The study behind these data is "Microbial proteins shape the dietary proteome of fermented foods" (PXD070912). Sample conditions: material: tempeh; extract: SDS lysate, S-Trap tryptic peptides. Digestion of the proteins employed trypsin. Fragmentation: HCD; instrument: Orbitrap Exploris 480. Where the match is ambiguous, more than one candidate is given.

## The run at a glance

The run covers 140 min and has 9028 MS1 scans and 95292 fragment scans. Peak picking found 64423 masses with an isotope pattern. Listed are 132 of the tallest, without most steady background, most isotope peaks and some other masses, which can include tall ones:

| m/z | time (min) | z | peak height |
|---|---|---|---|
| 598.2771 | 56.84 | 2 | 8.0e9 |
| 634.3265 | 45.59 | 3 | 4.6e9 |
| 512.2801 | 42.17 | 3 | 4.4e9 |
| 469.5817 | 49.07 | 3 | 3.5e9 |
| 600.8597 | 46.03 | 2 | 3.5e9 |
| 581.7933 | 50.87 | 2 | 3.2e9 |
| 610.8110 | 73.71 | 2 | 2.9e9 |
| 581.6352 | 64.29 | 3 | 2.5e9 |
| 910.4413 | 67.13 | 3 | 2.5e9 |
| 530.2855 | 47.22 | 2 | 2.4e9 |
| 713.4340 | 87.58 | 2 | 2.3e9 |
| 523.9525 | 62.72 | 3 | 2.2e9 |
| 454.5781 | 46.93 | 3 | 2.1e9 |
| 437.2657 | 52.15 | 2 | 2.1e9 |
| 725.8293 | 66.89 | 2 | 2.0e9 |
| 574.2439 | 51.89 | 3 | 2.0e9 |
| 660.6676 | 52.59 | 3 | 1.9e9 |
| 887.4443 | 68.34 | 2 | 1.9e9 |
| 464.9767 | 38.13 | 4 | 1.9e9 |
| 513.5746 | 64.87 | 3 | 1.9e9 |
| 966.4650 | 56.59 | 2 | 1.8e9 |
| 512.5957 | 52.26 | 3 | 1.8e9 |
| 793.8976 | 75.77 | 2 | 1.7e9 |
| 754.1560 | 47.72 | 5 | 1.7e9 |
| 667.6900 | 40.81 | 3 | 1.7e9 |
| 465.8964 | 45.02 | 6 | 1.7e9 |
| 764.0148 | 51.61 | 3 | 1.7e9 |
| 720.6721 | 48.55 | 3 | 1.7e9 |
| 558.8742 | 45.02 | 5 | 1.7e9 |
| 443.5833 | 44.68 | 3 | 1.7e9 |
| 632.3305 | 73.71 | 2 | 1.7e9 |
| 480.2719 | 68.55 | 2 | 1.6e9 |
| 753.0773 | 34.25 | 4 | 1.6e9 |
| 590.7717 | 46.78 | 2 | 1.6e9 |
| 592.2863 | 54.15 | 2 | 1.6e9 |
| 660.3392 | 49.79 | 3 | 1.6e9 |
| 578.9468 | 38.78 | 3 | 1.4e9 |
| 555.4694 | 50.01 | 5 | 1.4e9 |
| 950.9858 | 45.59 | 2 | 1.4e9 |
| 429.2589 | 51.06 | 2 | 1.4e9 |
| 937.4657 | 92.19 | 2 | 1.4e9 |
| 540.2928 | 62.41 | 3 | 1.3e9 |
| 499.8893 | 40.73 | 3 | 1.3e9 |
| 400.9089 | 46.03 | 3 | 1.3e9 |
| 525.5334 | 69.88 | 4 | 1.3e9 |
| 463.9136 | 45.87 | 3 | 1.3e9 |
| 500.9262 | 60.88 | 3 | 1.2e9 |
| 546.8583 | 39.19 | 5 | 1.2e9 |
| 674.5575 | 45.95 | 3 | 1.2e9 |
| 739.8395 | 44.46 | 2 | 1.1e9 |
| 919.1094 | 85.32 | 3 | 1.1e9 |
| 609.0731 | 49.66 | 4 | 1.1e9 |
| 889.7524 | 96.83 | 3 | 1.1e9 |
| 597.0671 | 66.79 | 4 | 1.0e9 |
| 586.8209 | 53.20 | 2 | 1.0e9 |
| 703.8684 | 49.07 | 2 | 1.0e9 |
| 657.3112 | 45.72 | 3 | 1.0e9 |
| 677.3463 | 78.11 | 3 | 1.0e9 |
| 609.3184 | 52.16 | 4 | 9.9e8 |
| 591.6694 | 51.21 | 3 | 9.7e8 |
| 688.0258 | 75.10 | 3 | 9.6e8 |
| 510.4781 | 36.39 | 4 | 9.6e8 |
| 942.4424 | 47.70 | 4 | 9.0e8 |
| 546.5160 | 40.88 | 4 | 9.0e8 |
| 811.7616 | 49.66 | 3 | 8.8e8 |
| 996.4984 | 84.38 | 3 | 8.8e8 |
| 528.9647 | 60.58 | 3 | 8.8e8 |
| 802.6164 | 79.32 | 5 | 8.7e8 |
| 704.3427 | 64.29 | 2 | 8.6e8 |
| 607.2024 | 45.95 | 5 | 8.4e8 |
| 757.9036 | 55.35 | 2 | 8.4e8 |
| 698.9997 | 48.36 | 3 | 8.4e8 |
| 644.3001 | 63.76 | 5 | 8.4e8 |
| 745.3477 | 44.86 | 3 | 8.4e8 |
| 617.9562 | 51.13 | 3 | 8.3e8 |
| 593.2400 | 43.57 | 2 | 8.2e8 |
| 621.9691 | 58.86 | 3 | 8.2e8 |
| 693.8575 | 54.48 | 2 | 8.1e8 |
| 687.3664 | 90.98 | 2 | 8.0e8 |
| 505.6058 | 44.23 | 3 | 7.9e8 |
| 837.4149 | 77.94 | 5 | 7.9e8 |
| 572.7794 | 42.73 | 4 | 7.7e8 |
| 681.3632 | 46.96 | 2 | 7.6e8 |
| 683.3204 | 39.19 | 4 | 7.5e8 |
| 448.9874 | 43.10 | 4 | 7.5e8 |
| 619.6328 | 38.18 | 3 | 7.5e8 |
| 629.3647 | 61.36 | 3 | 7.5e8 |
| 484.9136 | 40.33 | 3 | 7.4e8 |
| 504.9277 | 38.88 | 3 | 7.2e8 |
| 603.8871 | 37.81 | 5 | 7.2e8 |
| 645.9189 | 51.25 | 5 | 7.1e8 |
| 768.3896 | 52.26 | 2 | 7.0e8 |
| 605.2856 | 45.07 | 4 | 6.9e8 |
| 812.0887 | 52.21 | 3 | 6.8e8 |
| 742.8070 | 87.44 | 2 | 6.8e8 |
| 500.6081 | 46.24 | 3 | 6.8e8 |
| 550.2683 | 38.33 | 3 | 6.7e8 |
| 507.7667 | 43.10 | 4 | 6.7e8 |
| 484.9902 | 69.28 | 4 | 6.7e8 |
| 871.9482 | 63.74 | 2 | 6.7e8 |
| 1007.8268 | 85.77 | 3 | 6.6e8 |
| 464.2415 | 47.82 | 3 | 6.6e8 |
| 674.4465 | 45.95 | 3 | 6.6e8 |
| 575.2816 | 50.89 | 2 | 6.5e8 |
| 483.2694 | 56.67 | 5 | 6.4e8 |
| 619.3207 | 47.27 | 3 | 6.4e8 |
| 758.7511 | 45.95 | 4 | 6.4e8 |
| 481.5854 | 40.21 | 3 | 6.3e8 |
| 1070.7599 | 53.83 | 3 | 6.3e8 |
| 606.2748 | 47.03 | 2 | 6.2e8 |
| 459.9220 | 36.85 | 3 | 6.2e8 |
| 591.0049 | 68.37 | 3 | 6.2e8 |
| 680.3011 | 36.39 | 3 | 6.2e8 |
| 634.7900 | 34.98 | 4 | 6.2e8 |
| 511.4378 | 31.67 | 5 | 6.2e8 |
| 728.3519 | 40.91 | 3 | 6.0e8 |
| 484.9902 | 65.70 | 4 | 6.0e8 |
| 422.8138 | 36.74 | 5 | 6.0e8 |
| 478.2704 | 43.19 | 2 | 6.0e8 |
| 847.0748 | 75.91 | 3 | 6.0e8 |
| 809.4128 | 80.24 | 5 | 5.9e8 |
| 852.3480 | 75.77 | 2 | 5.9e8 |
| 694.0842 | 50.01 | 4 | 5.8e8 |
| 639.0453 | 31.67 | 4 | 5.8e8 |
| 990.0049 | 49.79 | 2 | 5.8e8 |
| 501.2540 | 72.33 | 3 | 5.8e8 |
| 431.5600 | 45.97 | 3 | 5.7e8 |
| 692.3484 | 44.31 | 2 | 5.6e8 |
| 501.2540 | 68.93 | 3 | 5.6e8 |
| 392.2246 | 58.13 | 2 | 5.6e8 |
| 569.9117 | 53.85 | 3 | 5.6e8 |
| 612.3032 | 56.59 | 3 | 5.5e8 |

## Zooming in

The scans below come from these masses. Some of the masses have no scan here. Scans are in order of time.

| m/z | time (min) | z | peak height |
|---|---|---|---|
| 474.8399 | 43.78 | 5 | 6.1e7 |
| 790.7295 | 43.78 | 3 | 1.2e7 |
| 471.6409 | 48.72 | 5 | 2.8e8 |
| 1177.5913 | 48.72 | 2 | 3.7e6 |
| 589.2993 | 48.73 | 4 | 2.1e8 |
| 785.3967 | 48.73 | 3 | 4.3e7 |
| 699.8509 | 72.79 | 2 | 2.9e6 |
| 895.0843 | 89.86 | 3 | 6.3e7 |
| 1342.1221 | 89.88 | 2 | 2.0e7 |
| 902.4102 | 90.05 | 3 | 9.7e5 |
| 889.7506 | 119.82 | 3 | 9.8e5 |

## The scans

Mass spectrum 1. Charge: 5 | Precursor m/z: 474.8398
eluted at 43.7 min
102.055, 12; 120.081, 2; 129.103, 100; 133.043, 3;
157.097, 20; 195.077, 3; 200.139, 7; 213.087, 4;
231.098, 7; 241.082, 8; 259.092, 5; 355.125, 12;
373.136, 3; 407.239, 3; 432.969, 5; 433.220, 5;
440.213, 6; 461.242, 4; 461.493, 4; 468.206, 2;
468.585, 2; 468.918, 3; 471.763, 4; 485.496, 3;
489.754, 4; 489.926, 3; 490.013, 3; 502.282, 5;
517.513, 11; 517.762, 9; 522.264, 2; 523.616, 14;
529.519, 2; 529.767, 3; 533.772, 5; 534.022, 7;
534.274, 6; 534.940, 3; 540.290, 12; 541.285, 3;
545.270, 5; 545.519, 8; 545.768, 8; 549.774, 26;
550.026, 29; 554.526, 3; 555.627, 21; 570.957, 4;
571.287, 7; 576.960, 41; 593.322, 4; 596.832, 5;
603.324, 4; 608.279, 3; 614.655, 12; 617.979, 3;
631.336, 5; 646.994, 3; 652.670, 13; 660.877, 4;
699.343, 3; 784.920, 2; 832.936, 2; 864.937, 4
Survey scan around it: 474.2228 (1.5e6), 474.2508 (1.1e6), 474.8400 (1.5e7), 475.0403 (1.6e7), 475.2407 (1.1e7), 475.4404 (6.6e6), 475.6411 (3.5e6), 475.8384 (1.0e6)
Marked peaks:
129.103,a2
576.960,y14^3
157.097,b2
523.616,y13^3
652.670,y16^3
102.055,imm(E)
540.290,y9^2
355.125,EEN-H2O internal
614.655,y15^3
241.082,EE-H2O internal
231.098,EE-CO internal
596.832,y10^2
259.092,EE internal
471.763,y8^2
864.937,y14^2
660.877,y11^2
133.043,imm(C(cam))
407.239,y7^2
373.136,EEN internal
832.936,y14-CH4SO^2
784.920,y13^2
Rank 1: GVEENIC[Carbamidomethyl]TM[Oxidation]KLHENIARPSR
Match confidence: 99%
Other contenders: none in contention

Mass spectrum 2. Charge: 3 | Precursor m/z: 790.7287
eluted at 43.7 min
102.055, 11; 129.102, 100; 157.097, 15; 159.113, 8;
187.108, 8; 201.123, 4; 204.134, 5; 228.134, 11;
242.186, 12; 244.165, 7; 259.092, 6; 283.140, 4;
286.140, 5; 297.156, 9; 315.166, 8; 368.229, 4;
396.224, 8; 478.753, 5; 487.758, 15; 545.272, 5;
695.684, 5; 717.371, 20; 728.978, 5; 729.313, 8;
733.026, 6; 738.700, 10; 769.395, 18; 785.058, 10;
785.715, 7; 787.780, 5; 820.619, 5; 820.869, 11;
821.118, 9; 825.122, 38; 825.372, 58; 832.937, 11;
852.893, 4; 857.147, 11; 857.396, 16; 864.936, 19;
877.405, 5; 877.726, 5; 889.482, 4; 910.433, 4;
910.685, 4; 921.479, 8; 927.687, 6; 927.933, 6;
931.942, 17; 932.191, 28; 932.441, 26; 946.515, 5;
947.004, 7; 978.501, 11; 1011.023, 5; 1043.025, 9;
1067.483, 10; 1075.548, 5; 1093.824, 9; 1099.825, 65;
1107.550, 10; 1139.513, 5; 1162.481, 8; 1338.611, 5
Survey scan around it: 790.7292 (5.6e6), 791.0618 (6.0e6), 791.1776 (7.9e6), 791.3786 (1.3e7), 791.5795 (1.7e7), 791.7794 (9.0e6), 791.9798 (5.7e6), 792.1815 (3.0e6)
Marked peaks:
129.102,a2
864.936,y14^2
769.395,precursor-CH4SO^3
157.097,b2
832.937,y14-CH4SO^2
102.055,imm(E)
978.501,y16^2
785.058,precursor-NH3^3
1107.550,y18^2
738.700,y18^3
1043.025,y17^2
921.479,y15^2
1075.548,y18-CH4SO^2
695.684,y17^3
286.140,b3
1011.023,y17-CH4SO^2
889.482,y15-CH4SO^2
Rank 1: GVEENIC[Carbamidomethyl]TM[Oxidation]KLHENIARPSR
Match confidence: 80%
Other contenders: GVEENIC[Carbamidomethyl]TMKLHENIARP[Oxidation]SR (prob. 5%)

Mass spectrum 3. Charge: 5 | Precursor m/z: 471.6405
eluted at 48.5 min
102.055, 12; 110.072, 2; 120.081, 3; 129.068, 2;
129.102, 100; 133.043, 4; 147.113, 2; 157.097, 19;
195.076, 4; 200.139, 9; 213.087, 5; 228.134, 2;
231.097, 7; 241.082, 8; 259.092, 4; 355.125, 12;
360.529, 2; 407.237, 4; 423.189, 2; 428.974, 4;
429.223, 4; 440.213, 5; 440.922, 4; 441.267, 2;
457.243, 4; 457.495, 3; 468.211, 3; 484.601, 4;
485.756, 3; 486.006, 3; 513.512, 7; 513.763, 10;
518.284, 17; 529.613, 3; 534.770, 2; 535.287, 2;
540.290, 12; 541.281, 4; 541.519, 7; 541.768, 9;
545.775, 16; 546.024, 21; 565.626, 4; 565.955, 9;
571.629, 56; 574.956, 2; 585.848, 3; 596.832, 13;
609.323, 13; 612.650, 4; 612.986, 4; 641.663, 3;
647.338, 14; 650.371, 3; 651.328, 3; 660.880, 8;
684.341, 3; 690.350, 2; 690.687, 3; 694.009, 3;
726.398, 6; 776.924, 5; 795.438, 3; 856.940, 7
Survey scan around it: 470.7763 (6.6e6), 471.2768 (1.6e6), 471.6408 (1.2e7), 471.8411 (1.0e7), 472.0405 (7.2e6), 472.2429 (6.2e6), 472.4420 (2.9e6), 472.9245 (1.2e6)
Against scan 1, this peptide measures about 16.00 Da lighter. The peaks in common include that scan's b2, y7^2, y9^2, y10^2 and y11^2. Moved by the same mass, divided by the ion's charge: that scan's y13^2 to 776.924, y13^3 to 518.284, y14^2 to 856.940, y14^3 to 571.629, y15^3 to 609.323.
Marked peaks:
129.102,a2
571.629,y14^3
157.097,b2
518.284,y13^3
647.338,y16^3
609.323,y15^3
596.832,y10^2
540.290,y9^2
102.055,imm(E)
200.139,NI-CO internal
241.082,EE-H2O internal
660.880,y11^2
231.097,EE-CO internal
856.940,y14^2
726.398,y12^2
776.924,y13^2
133.043,imm(C(cam))
484.601,y12^3
407.237,y7^2
440.922,y11^3
259.092,EE internal
690.687,y17^3+i
228.134,NI internal
690.350,y17^3
110.072,imm(H)
360.529,y9^3
Rank 1: GVEENIC[Carbamidomethyl]TMKLHENIARPSR
Match confidence: 99%
Other contenders: none in contention

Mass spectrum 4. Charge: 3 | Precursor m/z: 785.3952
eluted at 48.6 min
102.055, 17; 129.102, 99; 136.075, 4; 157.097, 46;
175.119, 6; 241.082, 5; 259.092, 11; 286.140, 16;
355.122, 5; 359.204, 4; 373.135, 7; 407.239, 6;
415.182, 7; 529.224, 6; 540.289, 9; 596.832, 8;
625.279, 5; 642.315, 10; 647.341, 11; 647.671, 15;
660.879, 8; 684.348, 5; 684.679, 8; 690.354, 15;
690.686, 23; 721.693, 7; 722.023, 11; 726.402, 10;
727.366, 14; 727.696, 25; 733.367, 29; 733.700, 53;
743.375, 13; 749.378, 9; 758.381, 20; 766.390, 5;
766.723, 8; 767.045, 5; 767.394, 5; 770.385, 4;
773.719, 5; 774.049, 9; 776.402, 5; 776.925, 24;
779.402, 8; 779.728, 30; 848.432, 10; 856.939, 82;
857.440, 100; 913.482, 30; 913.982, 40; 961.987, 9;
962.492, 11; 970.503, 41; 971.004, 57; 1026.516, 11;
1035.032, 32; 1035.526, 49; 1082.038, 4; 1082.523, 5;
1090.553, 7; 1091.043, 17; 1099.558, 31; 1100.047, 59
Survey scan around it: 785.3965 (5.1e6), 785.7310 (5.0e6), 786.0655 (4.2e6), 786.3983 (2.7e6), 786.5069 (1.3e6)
Same neutral mass as scan 3, in a different charge state and at about the same time. Recurring here: that scan's y7^2, y9^2, y10^2, y11^2, y12^2, y13^2, y14^2 and y17^3.
Marked peaks:
857.440,y14^2+i
129.102,a2
856.939,y14^2
971.004,y16^2+i
733.700,y18^3+i
1035.526,y17^2+i
157.097,b2
970.503,y16^2
913.982,y15^2+i
1035.032,y17^2
779.728,precursor-NH3^3
913.482,y15^2
733.367,y18^3
776.925,y13^2
690.686,y17^3+i
102.055,imm(E)
286.140,b3
690.354,y17^3
962.492,y16-NH3^2+i
1026.516,y17-NH3^2
259.092,EE internal
642.315,b6
848.432,y14-NH3^2
726.402,y12^2
540.289,y9^2
961.987,y16-NH3^2
766.723,y19^3+i
596.832,y10^2
660.879,y11^2
415.182,b4
373.135,EEN internal
175.119,y1
529.224,b5
407.239,y7^2
241.082,EE-H2O internal
625.279,b6-NH3
766.390,y19^3
359.204,y3
Rank 1: GVEENIC[Carbamidomethyl]TMKLHENIARPSR
Match confidence: 99%
Other contenders: none in contention

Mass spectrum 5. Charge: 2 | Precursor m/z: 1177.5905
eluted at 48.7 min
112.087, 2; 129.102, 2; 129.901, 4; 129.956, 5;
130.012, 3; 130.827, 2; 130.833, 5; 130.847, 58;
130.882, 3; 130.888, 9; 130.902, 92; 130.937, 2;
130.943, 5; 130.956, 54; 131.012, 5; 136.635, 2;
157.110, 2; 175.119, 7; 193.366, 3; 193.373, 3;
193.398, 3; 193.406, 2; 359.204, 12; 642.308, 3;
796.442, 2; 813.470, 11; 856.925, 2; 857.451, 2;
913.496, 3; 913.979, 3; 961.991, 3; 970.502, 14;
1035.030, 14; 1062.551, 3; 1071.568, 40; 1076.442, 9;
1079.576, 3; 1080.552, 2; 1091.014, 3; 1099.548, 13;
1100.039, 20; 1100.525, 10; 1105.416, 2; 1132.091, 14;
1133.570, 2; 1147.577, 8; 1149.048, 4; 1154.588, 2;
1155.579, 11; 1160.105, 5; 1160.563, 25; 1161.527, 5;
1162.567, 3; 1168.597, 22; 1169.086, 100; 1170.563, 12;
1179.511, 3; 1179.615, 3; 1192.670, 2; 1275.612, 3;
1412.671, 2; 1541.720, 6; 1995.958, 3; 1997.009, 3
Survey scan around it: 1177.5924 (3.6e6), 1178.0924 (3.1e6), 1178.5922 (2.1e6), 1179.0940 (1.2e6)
Same neutral mass as scan 4, at another charge and at about the same time. Shared peaks include that scan's b6, y1, y3, y14^2, y15^2, y16^2 and y17^2.
Marked peaks:
1169.086,precursor-NH3^2
1168.597,precursor-H2O^2
970.502,y16^2
1035.030,y17^2
1099.548,y18^2
359.204,y3
813.470,y7
175.119,y1
1541.720,b13
1275.612,b11
1079.576,y9
913.496,y15^2
961.991,y16-NH3^2
1062.551,y9-NH3
1995.958,b17
642.308,b6
1091.014,y18-NH3^2
157.110,y1-H2O
1192.670,y10
129.102,a2
856.925,y14^2
796.442,y7-NH3
1412.671,b12
112.087,imm(R-NH3)
Rank 1: GVEENIC[Carbamidomethyl]TMKLHENIARPSR
Match confidence: 99%
Other contenders: none in contention

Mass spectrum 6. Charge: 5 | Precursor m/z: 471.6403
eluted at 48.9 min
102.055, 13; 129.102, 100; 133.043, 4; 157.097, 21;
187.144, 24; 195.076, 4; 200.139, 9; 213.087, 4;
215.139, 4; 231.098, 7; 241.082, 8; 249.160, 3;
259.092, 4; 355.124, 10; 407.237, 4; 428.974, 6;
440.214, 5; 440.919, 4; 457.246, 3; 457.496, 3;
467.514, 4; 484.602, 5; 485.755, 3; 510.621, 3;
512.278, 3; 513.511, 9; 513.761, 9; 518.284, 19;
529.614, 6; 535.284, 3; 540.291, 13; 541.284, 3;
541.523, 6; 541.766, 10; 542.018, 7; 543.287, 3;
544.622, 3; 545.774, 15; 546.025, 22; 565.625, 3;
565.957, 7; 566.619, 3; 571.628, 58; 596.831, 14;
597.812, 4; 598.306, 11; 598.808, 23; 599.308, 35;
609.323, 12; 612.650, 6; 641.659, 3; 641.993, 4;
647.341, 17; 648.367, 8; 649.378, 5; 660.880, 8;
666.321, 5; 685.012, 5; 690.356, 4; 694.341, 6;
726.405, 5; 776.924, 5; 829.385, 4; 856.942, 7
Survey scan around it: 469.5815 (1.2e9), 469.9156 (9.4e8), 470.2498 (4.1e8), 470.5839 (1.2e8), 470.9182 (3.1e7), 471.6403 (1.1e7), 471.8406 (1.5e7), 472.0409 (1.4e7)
Same precursor as scan 3 and at about the same time. Recurring here: that scan's y12^3, y13^2, y13^3, y14^2, y14^3, y15^3, y16^3 and y17^3.
Marked peaks:
129.102,a2
571.628,y14^3
157.097,b2
518.284,y13^3
647.341,y16^3
596.831,y10^2
540.291,y9^2
102.055,imm(E)
609.323,y15^3
660.880,y11^2
241.082,EE-H2O internal
231.098,EE-CO internal
856.942,y14^2
484.602,y12^3
776.924,y13^2
726.405,y12^2
440.919,y11^3
133.043,imm(C(cam))
407.237,y7^2
259.092,EE internal
690.356,y17^3
Rank 1: GVEENIC[Carbamidomethyl]TMKLHENIARPSR
Match confidence: 99%
Other contenders: none in contention

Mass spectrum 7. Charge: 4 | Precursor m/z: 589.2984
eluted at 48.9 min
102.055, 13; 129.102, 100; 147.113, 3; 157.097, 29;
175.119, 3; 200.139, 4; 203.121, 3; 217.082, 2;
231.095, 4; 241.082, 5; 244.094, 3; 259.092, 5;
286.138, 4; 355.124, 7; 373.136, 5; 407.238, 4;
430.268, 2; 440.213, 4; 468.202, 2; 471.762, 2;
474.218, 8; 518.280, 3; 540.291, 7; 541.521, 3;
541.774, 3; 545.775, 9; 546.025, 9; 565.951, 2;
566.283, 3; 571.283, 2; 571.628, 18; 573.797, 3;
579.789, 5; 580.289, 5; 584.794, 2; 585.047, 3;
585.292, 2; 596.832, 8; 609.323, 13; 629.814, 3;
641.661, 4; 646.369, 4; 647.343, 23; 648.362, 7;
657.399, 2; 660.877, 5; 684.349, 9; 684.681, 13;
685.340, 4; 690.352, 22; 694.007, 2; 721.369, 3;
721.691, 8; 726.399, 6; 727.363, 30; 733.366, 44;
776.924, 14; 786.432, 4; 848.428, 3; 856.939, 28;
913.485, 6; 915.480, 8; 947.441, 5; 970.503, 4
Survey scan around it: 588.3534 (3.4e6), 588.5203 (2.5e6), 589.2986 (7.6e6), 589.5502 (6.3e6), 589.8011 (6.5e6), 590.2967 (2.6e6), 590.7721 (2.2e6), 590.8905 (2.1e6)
The same neutral mass as scan 6, at another charge and at about the same time. Shared peaks include that scan's y12^2, y13^2, y13^3, y14^2, y14^3, y15^3, y16^3 and y17^3.
Marked peaks:
129.102,a2
733.366,y18^3
727.363,b19^3
157.097,b2
856.939,y14^2
647.343,y16^3
690.352,y17^3
571.628,y14^3
776.924,y13^2
102.055,imm(E)
609.323,y15^3
596.832,y10^2
540.291,y9^2
355.124,EEN-H2O internal
726.399,y12^2
913.485,y15^2
259.092,EE internal
373.136,EEN internal
241.082,EE-H2O internal
660.877,y11^2
970.503,y16^2
407.238,y7^2
286.138,b3
518.280,y13^3
175.119,y1
585.047,precursor-NH3^4
848.428,y14-NH3^2
244.094,EN internal
471.762,y8^2
584.794,precursor-H2O^4
Rank 1: GVEENIC[Carbamidomethyl]TMKLHENIARPSR
Match confidence: 99%
Other contenders: none in contention

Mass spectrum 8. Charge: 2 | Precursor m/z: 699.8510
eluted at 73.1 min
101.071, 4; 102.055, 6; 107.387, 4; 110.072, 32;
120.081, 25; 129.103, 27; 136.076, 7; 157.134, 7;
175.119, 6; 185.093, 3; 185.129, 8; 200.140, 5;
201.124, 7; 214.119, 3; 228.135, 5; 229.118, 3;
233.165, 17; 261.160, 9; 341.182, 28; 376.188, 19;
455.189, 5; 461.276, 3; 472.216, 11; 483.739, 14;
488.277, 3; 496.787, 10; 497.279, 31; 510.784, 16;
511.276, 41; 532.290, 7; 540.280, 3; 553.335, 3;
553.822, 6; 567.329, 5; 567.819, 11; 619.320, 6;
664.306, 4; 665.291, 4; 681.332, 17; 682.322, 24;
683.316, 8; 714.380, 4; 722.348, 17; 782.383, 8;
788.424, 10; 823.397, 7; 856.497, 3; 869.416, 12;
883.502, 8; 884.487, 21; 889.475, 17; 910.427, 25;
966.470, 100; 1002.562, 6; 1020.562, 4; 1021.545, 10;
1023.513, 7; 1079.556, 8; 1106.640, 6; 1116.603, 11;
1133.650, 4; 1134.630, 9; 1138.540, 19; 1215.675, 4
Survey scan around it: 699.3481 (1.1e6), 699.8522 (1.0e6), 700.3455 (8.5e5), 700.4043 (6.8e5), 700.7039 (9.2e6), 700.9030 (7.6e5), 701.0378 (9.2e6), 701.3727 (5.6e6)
Marked peaks: no assignments
Rank 1: no reliable match

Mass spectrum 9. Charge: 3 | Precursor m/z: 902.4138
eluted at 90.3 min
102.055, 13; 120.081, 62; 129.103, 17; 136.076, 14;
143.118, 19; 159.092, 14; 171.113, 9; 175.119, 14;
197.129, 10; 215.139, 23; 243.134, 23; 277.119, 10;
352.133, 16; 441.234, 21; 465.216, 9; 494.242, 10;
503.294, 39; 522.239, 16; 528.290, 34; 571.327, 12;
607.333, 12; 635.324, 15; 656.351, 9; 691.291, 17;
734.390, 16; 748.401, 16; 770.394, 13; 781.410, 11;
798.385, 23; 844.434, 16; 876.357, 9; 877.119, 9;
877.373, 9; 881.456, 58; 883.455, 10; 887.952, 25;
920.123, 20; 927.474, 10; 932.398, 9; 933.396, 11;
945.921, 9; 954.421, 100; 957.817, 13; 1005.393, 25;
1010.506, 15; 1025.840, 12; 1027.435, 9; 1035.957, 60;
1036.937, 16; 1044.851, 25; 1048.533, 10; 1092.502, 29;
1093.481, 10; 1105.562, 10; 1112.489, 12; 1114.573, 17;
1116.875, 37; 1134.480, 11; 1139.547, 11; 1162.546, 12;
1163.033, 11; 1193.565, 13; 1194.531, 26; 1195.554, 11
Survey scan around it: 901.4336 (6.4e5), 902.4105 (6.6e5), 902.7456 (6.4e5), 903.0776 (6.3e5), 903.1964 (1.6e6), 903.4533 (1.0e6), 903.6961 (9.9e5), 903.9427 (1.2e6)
Marked peaks:
954.421,y16^2
120.081,imm(F)
1035.957,y17^2
881.456,y7
528.290,y4
1092.502,y18^2
1194.531,y20^2
798.385,b7
441.234,y7^2
143.118,a2
352.133,FGM[Oxidation] internal
522.239,b5
734.390,b7-CH4SO
635.324,b6
1010.506,y8
175.119,y1
136.076,imm(Y)
770.394,a7
102.055,imm(E)
1112.489,b10
571.327,b6-CH4SO
494.242,a5
877.373,y14^2
171.113,b2
656.351,y5
945.921,y16-NH3^2
465.216,IFGM[Oxidation] internal
1027.435,y17-NH3^2
Rank 1: GIFGM[Oxidation]IYPGC[Carbamidomethyl]PSTFEEPQQPQQR + a sodium ion in place of a proton (+21.982 Da) (site open)
Match confidence: 90%
Other contenders: none in contention

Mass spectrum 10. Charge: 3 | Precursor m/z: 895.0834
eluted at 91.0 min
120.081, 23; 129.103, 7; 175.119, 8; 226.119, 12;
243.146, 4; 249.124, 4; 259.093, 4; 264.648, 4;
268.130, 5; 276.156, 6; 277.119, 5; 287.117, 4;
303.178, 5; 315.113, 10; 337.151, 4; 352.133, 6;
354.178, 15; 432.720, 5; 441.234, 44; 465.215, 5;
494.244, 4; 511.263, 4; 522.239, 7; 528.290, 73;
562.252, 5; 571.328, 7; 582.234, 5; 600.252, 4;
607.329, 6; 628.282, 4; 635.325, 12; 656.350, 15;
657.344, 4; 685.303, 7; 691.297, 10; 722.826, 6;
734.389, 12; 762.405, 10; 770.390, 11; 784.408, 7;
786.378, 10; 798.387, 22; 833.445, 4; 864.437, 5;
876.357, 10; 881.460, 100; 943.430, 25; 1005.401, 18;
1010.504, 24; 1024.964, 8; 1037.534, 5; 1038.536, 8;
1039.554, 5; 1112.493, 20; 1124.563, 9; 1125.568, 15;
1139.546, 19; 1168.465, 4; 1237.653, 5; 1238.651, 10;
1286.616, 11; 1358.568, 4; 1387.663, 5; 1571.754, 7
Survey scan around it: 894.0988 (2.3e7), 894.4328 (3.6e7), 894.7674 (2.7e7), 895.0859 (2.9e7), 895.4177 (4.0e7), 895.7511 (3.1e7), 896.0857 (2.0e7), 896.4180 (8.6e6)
Relative to scan 9, this peptide measures about 21.99 Da lighter. Recurring here: scan 9's b7, b10, y1, y4, y5, y7, y7^2 and y8. Shifted by that mass, divided by the ion's charge: scan 9's y16^2 to 943.430, y17^2 to 1024.964.
Marked peaks:
881.460,y7
528.290,y4
441.234,y7^2
943.430,y16^2
1010.504,y8
120.081,imm(F)
798.387,b7
1112.493,b10
1139.546,y9
656.350,y5
354.178,PQQ internal
226.119,PQ internal
734.389,b7-CH4SO
635.325,b6
1286.616,y10
770.390,a7
315.113,PGC[Carbamidomethyl] internal
786.378,y13^2
691.297,PSTFEE internal
175.119,y1
1024.964,y17^2
522.239,b5
571.328,b6-CH4SO
1571.754,y13
784.408,y6
607.329,a6
352.133,FGM[Oxidation] internal
1387.663,y11
562.252,PSTFE internal
277.119,FE internal
432.720,y7-NH3^2
465.215,IFGM[Oxidation] internal
303.178,y2
864.437,y7-NH3
249.124,TF internal
259.093,EE internal
494.244,a5
511.263,y4-NH3
264.648,y4^2
Rank 1: GIFGM[Oxidation]IYPGC[Carbamidomethyl]PSTFEEPQQPQQR
Match confidence: 99%
Other contenders: none in contention

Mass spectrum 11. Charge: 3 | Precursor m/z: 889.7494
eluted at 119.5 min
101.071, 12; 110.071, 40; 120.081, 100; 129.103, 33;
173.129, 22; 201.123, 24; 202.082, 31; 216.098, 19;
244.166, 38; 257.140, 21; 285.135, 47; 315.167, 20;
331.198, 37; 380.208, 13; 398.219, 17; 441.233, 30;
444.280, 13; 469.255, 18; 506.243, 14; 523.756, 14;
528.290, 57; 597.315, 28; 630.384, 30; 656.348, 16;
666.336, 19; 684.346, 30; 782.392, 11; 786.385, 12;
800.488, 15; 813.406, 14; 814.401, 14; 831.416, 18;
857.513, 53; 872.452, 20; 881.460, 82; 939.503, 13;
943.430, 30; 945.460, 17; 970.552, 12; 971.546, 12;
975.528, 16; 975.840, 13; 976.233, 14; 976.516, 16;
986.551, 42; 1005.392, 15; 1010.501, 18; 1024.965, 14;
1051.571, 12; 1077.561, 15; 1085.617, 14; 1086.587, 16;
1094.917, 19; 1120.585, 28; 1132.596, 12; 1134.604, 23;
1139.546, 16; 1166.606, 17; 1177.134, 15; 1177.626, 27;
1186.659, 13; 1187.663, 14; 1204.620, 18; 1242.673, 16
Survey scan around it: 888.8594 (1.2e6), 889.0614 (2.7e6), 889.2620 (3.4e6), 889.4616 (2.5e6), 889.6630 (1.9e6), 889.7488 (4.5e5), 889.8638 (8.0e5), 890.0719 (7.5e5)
Relative to scan 10, the neutral mass is about 16.00 Da lighter. Shared peaks include scan 10's y5, y7, y7^2, y8, y9, y13^2, y16^2 and y17^2. Shifted by that mass: scan 10's b5 to 506.243, b7 to 782.392.
Marked peaks:
120.081,imm(F)
881.460,y7
528.290,y4
441.233,y7^2
943.430,y16^2
1010.501,y8
1139.546,y9
656.348,y5
1024.965,y17^2
506.243,b5
786.385,y13^2
101.071,imm(Q)
782.392,b7
Rank 1: GIFGMIYPGC[Carbamidomethyl]PSTFEEPQQPQQR
Match confidence: 90%
Other contenders: none in contention
Likely interfering peptide: HFLAQSFNTNEDIAEKLQSPDDERKQIVTVEGGLSVISPK (5+), giving y2 244.166, b2 285.135, y3 331.198, b3 398.219, y4 444.280, b4 469.255, b5 597.315, y6 630.384, b6 684.346, y8 800.488, b7 831.416, y9 857.513, b8 945.460, y10 986.551, y11 1085.617

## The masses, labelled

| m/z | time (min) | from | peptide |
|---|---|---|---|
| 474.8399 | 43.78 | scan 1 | GVEENIC[Carbamidomethyl]TM[Oxidation]KLHENIARPSR |
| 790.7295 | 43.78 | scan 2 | GVEENIC[Carbamidomethyl]TM[Oxidation]KLHENIARPSR (site uncertain) |
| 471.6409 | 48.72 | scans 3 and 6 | GVEENIC[Carbamidomethyl]TMKLHENIARPSR |
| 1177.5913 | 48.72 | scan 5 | GVEENIC[Carbamidomethyl]TMKLHENIARPSR |
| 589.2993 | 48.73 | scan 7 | GVEENIC[Carbamidomethyl]TMKLHENIARPSR |
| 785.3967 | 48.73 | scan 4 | GVEENIC[Carbamidomethyl]TMKLHENIARPSR |
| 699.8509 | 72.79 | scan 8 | unlabelled |
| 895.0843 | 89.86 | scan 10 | GIFGM[Oxidation]IYPGC[Carbamidomethyl]PSTFEEPQQPQQR |
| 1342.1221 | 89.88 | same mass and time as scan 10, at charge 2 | GIFGM[Oxidation]IYPGC[Carbamidomethyl]PSTFEEPQQPQQR |
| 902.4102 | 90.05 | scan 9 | GIFGM[Oxidation]IYPGC[Carbamidomethyl]PSTFEEPQQPQQR, carrying a sodium ion in place of a proton (+21.982 Da) at an undetermined site |
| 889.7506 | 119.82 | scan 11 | GIFGMIYPGC[Carbamidomethyl]PSTFEEPQQPQQR |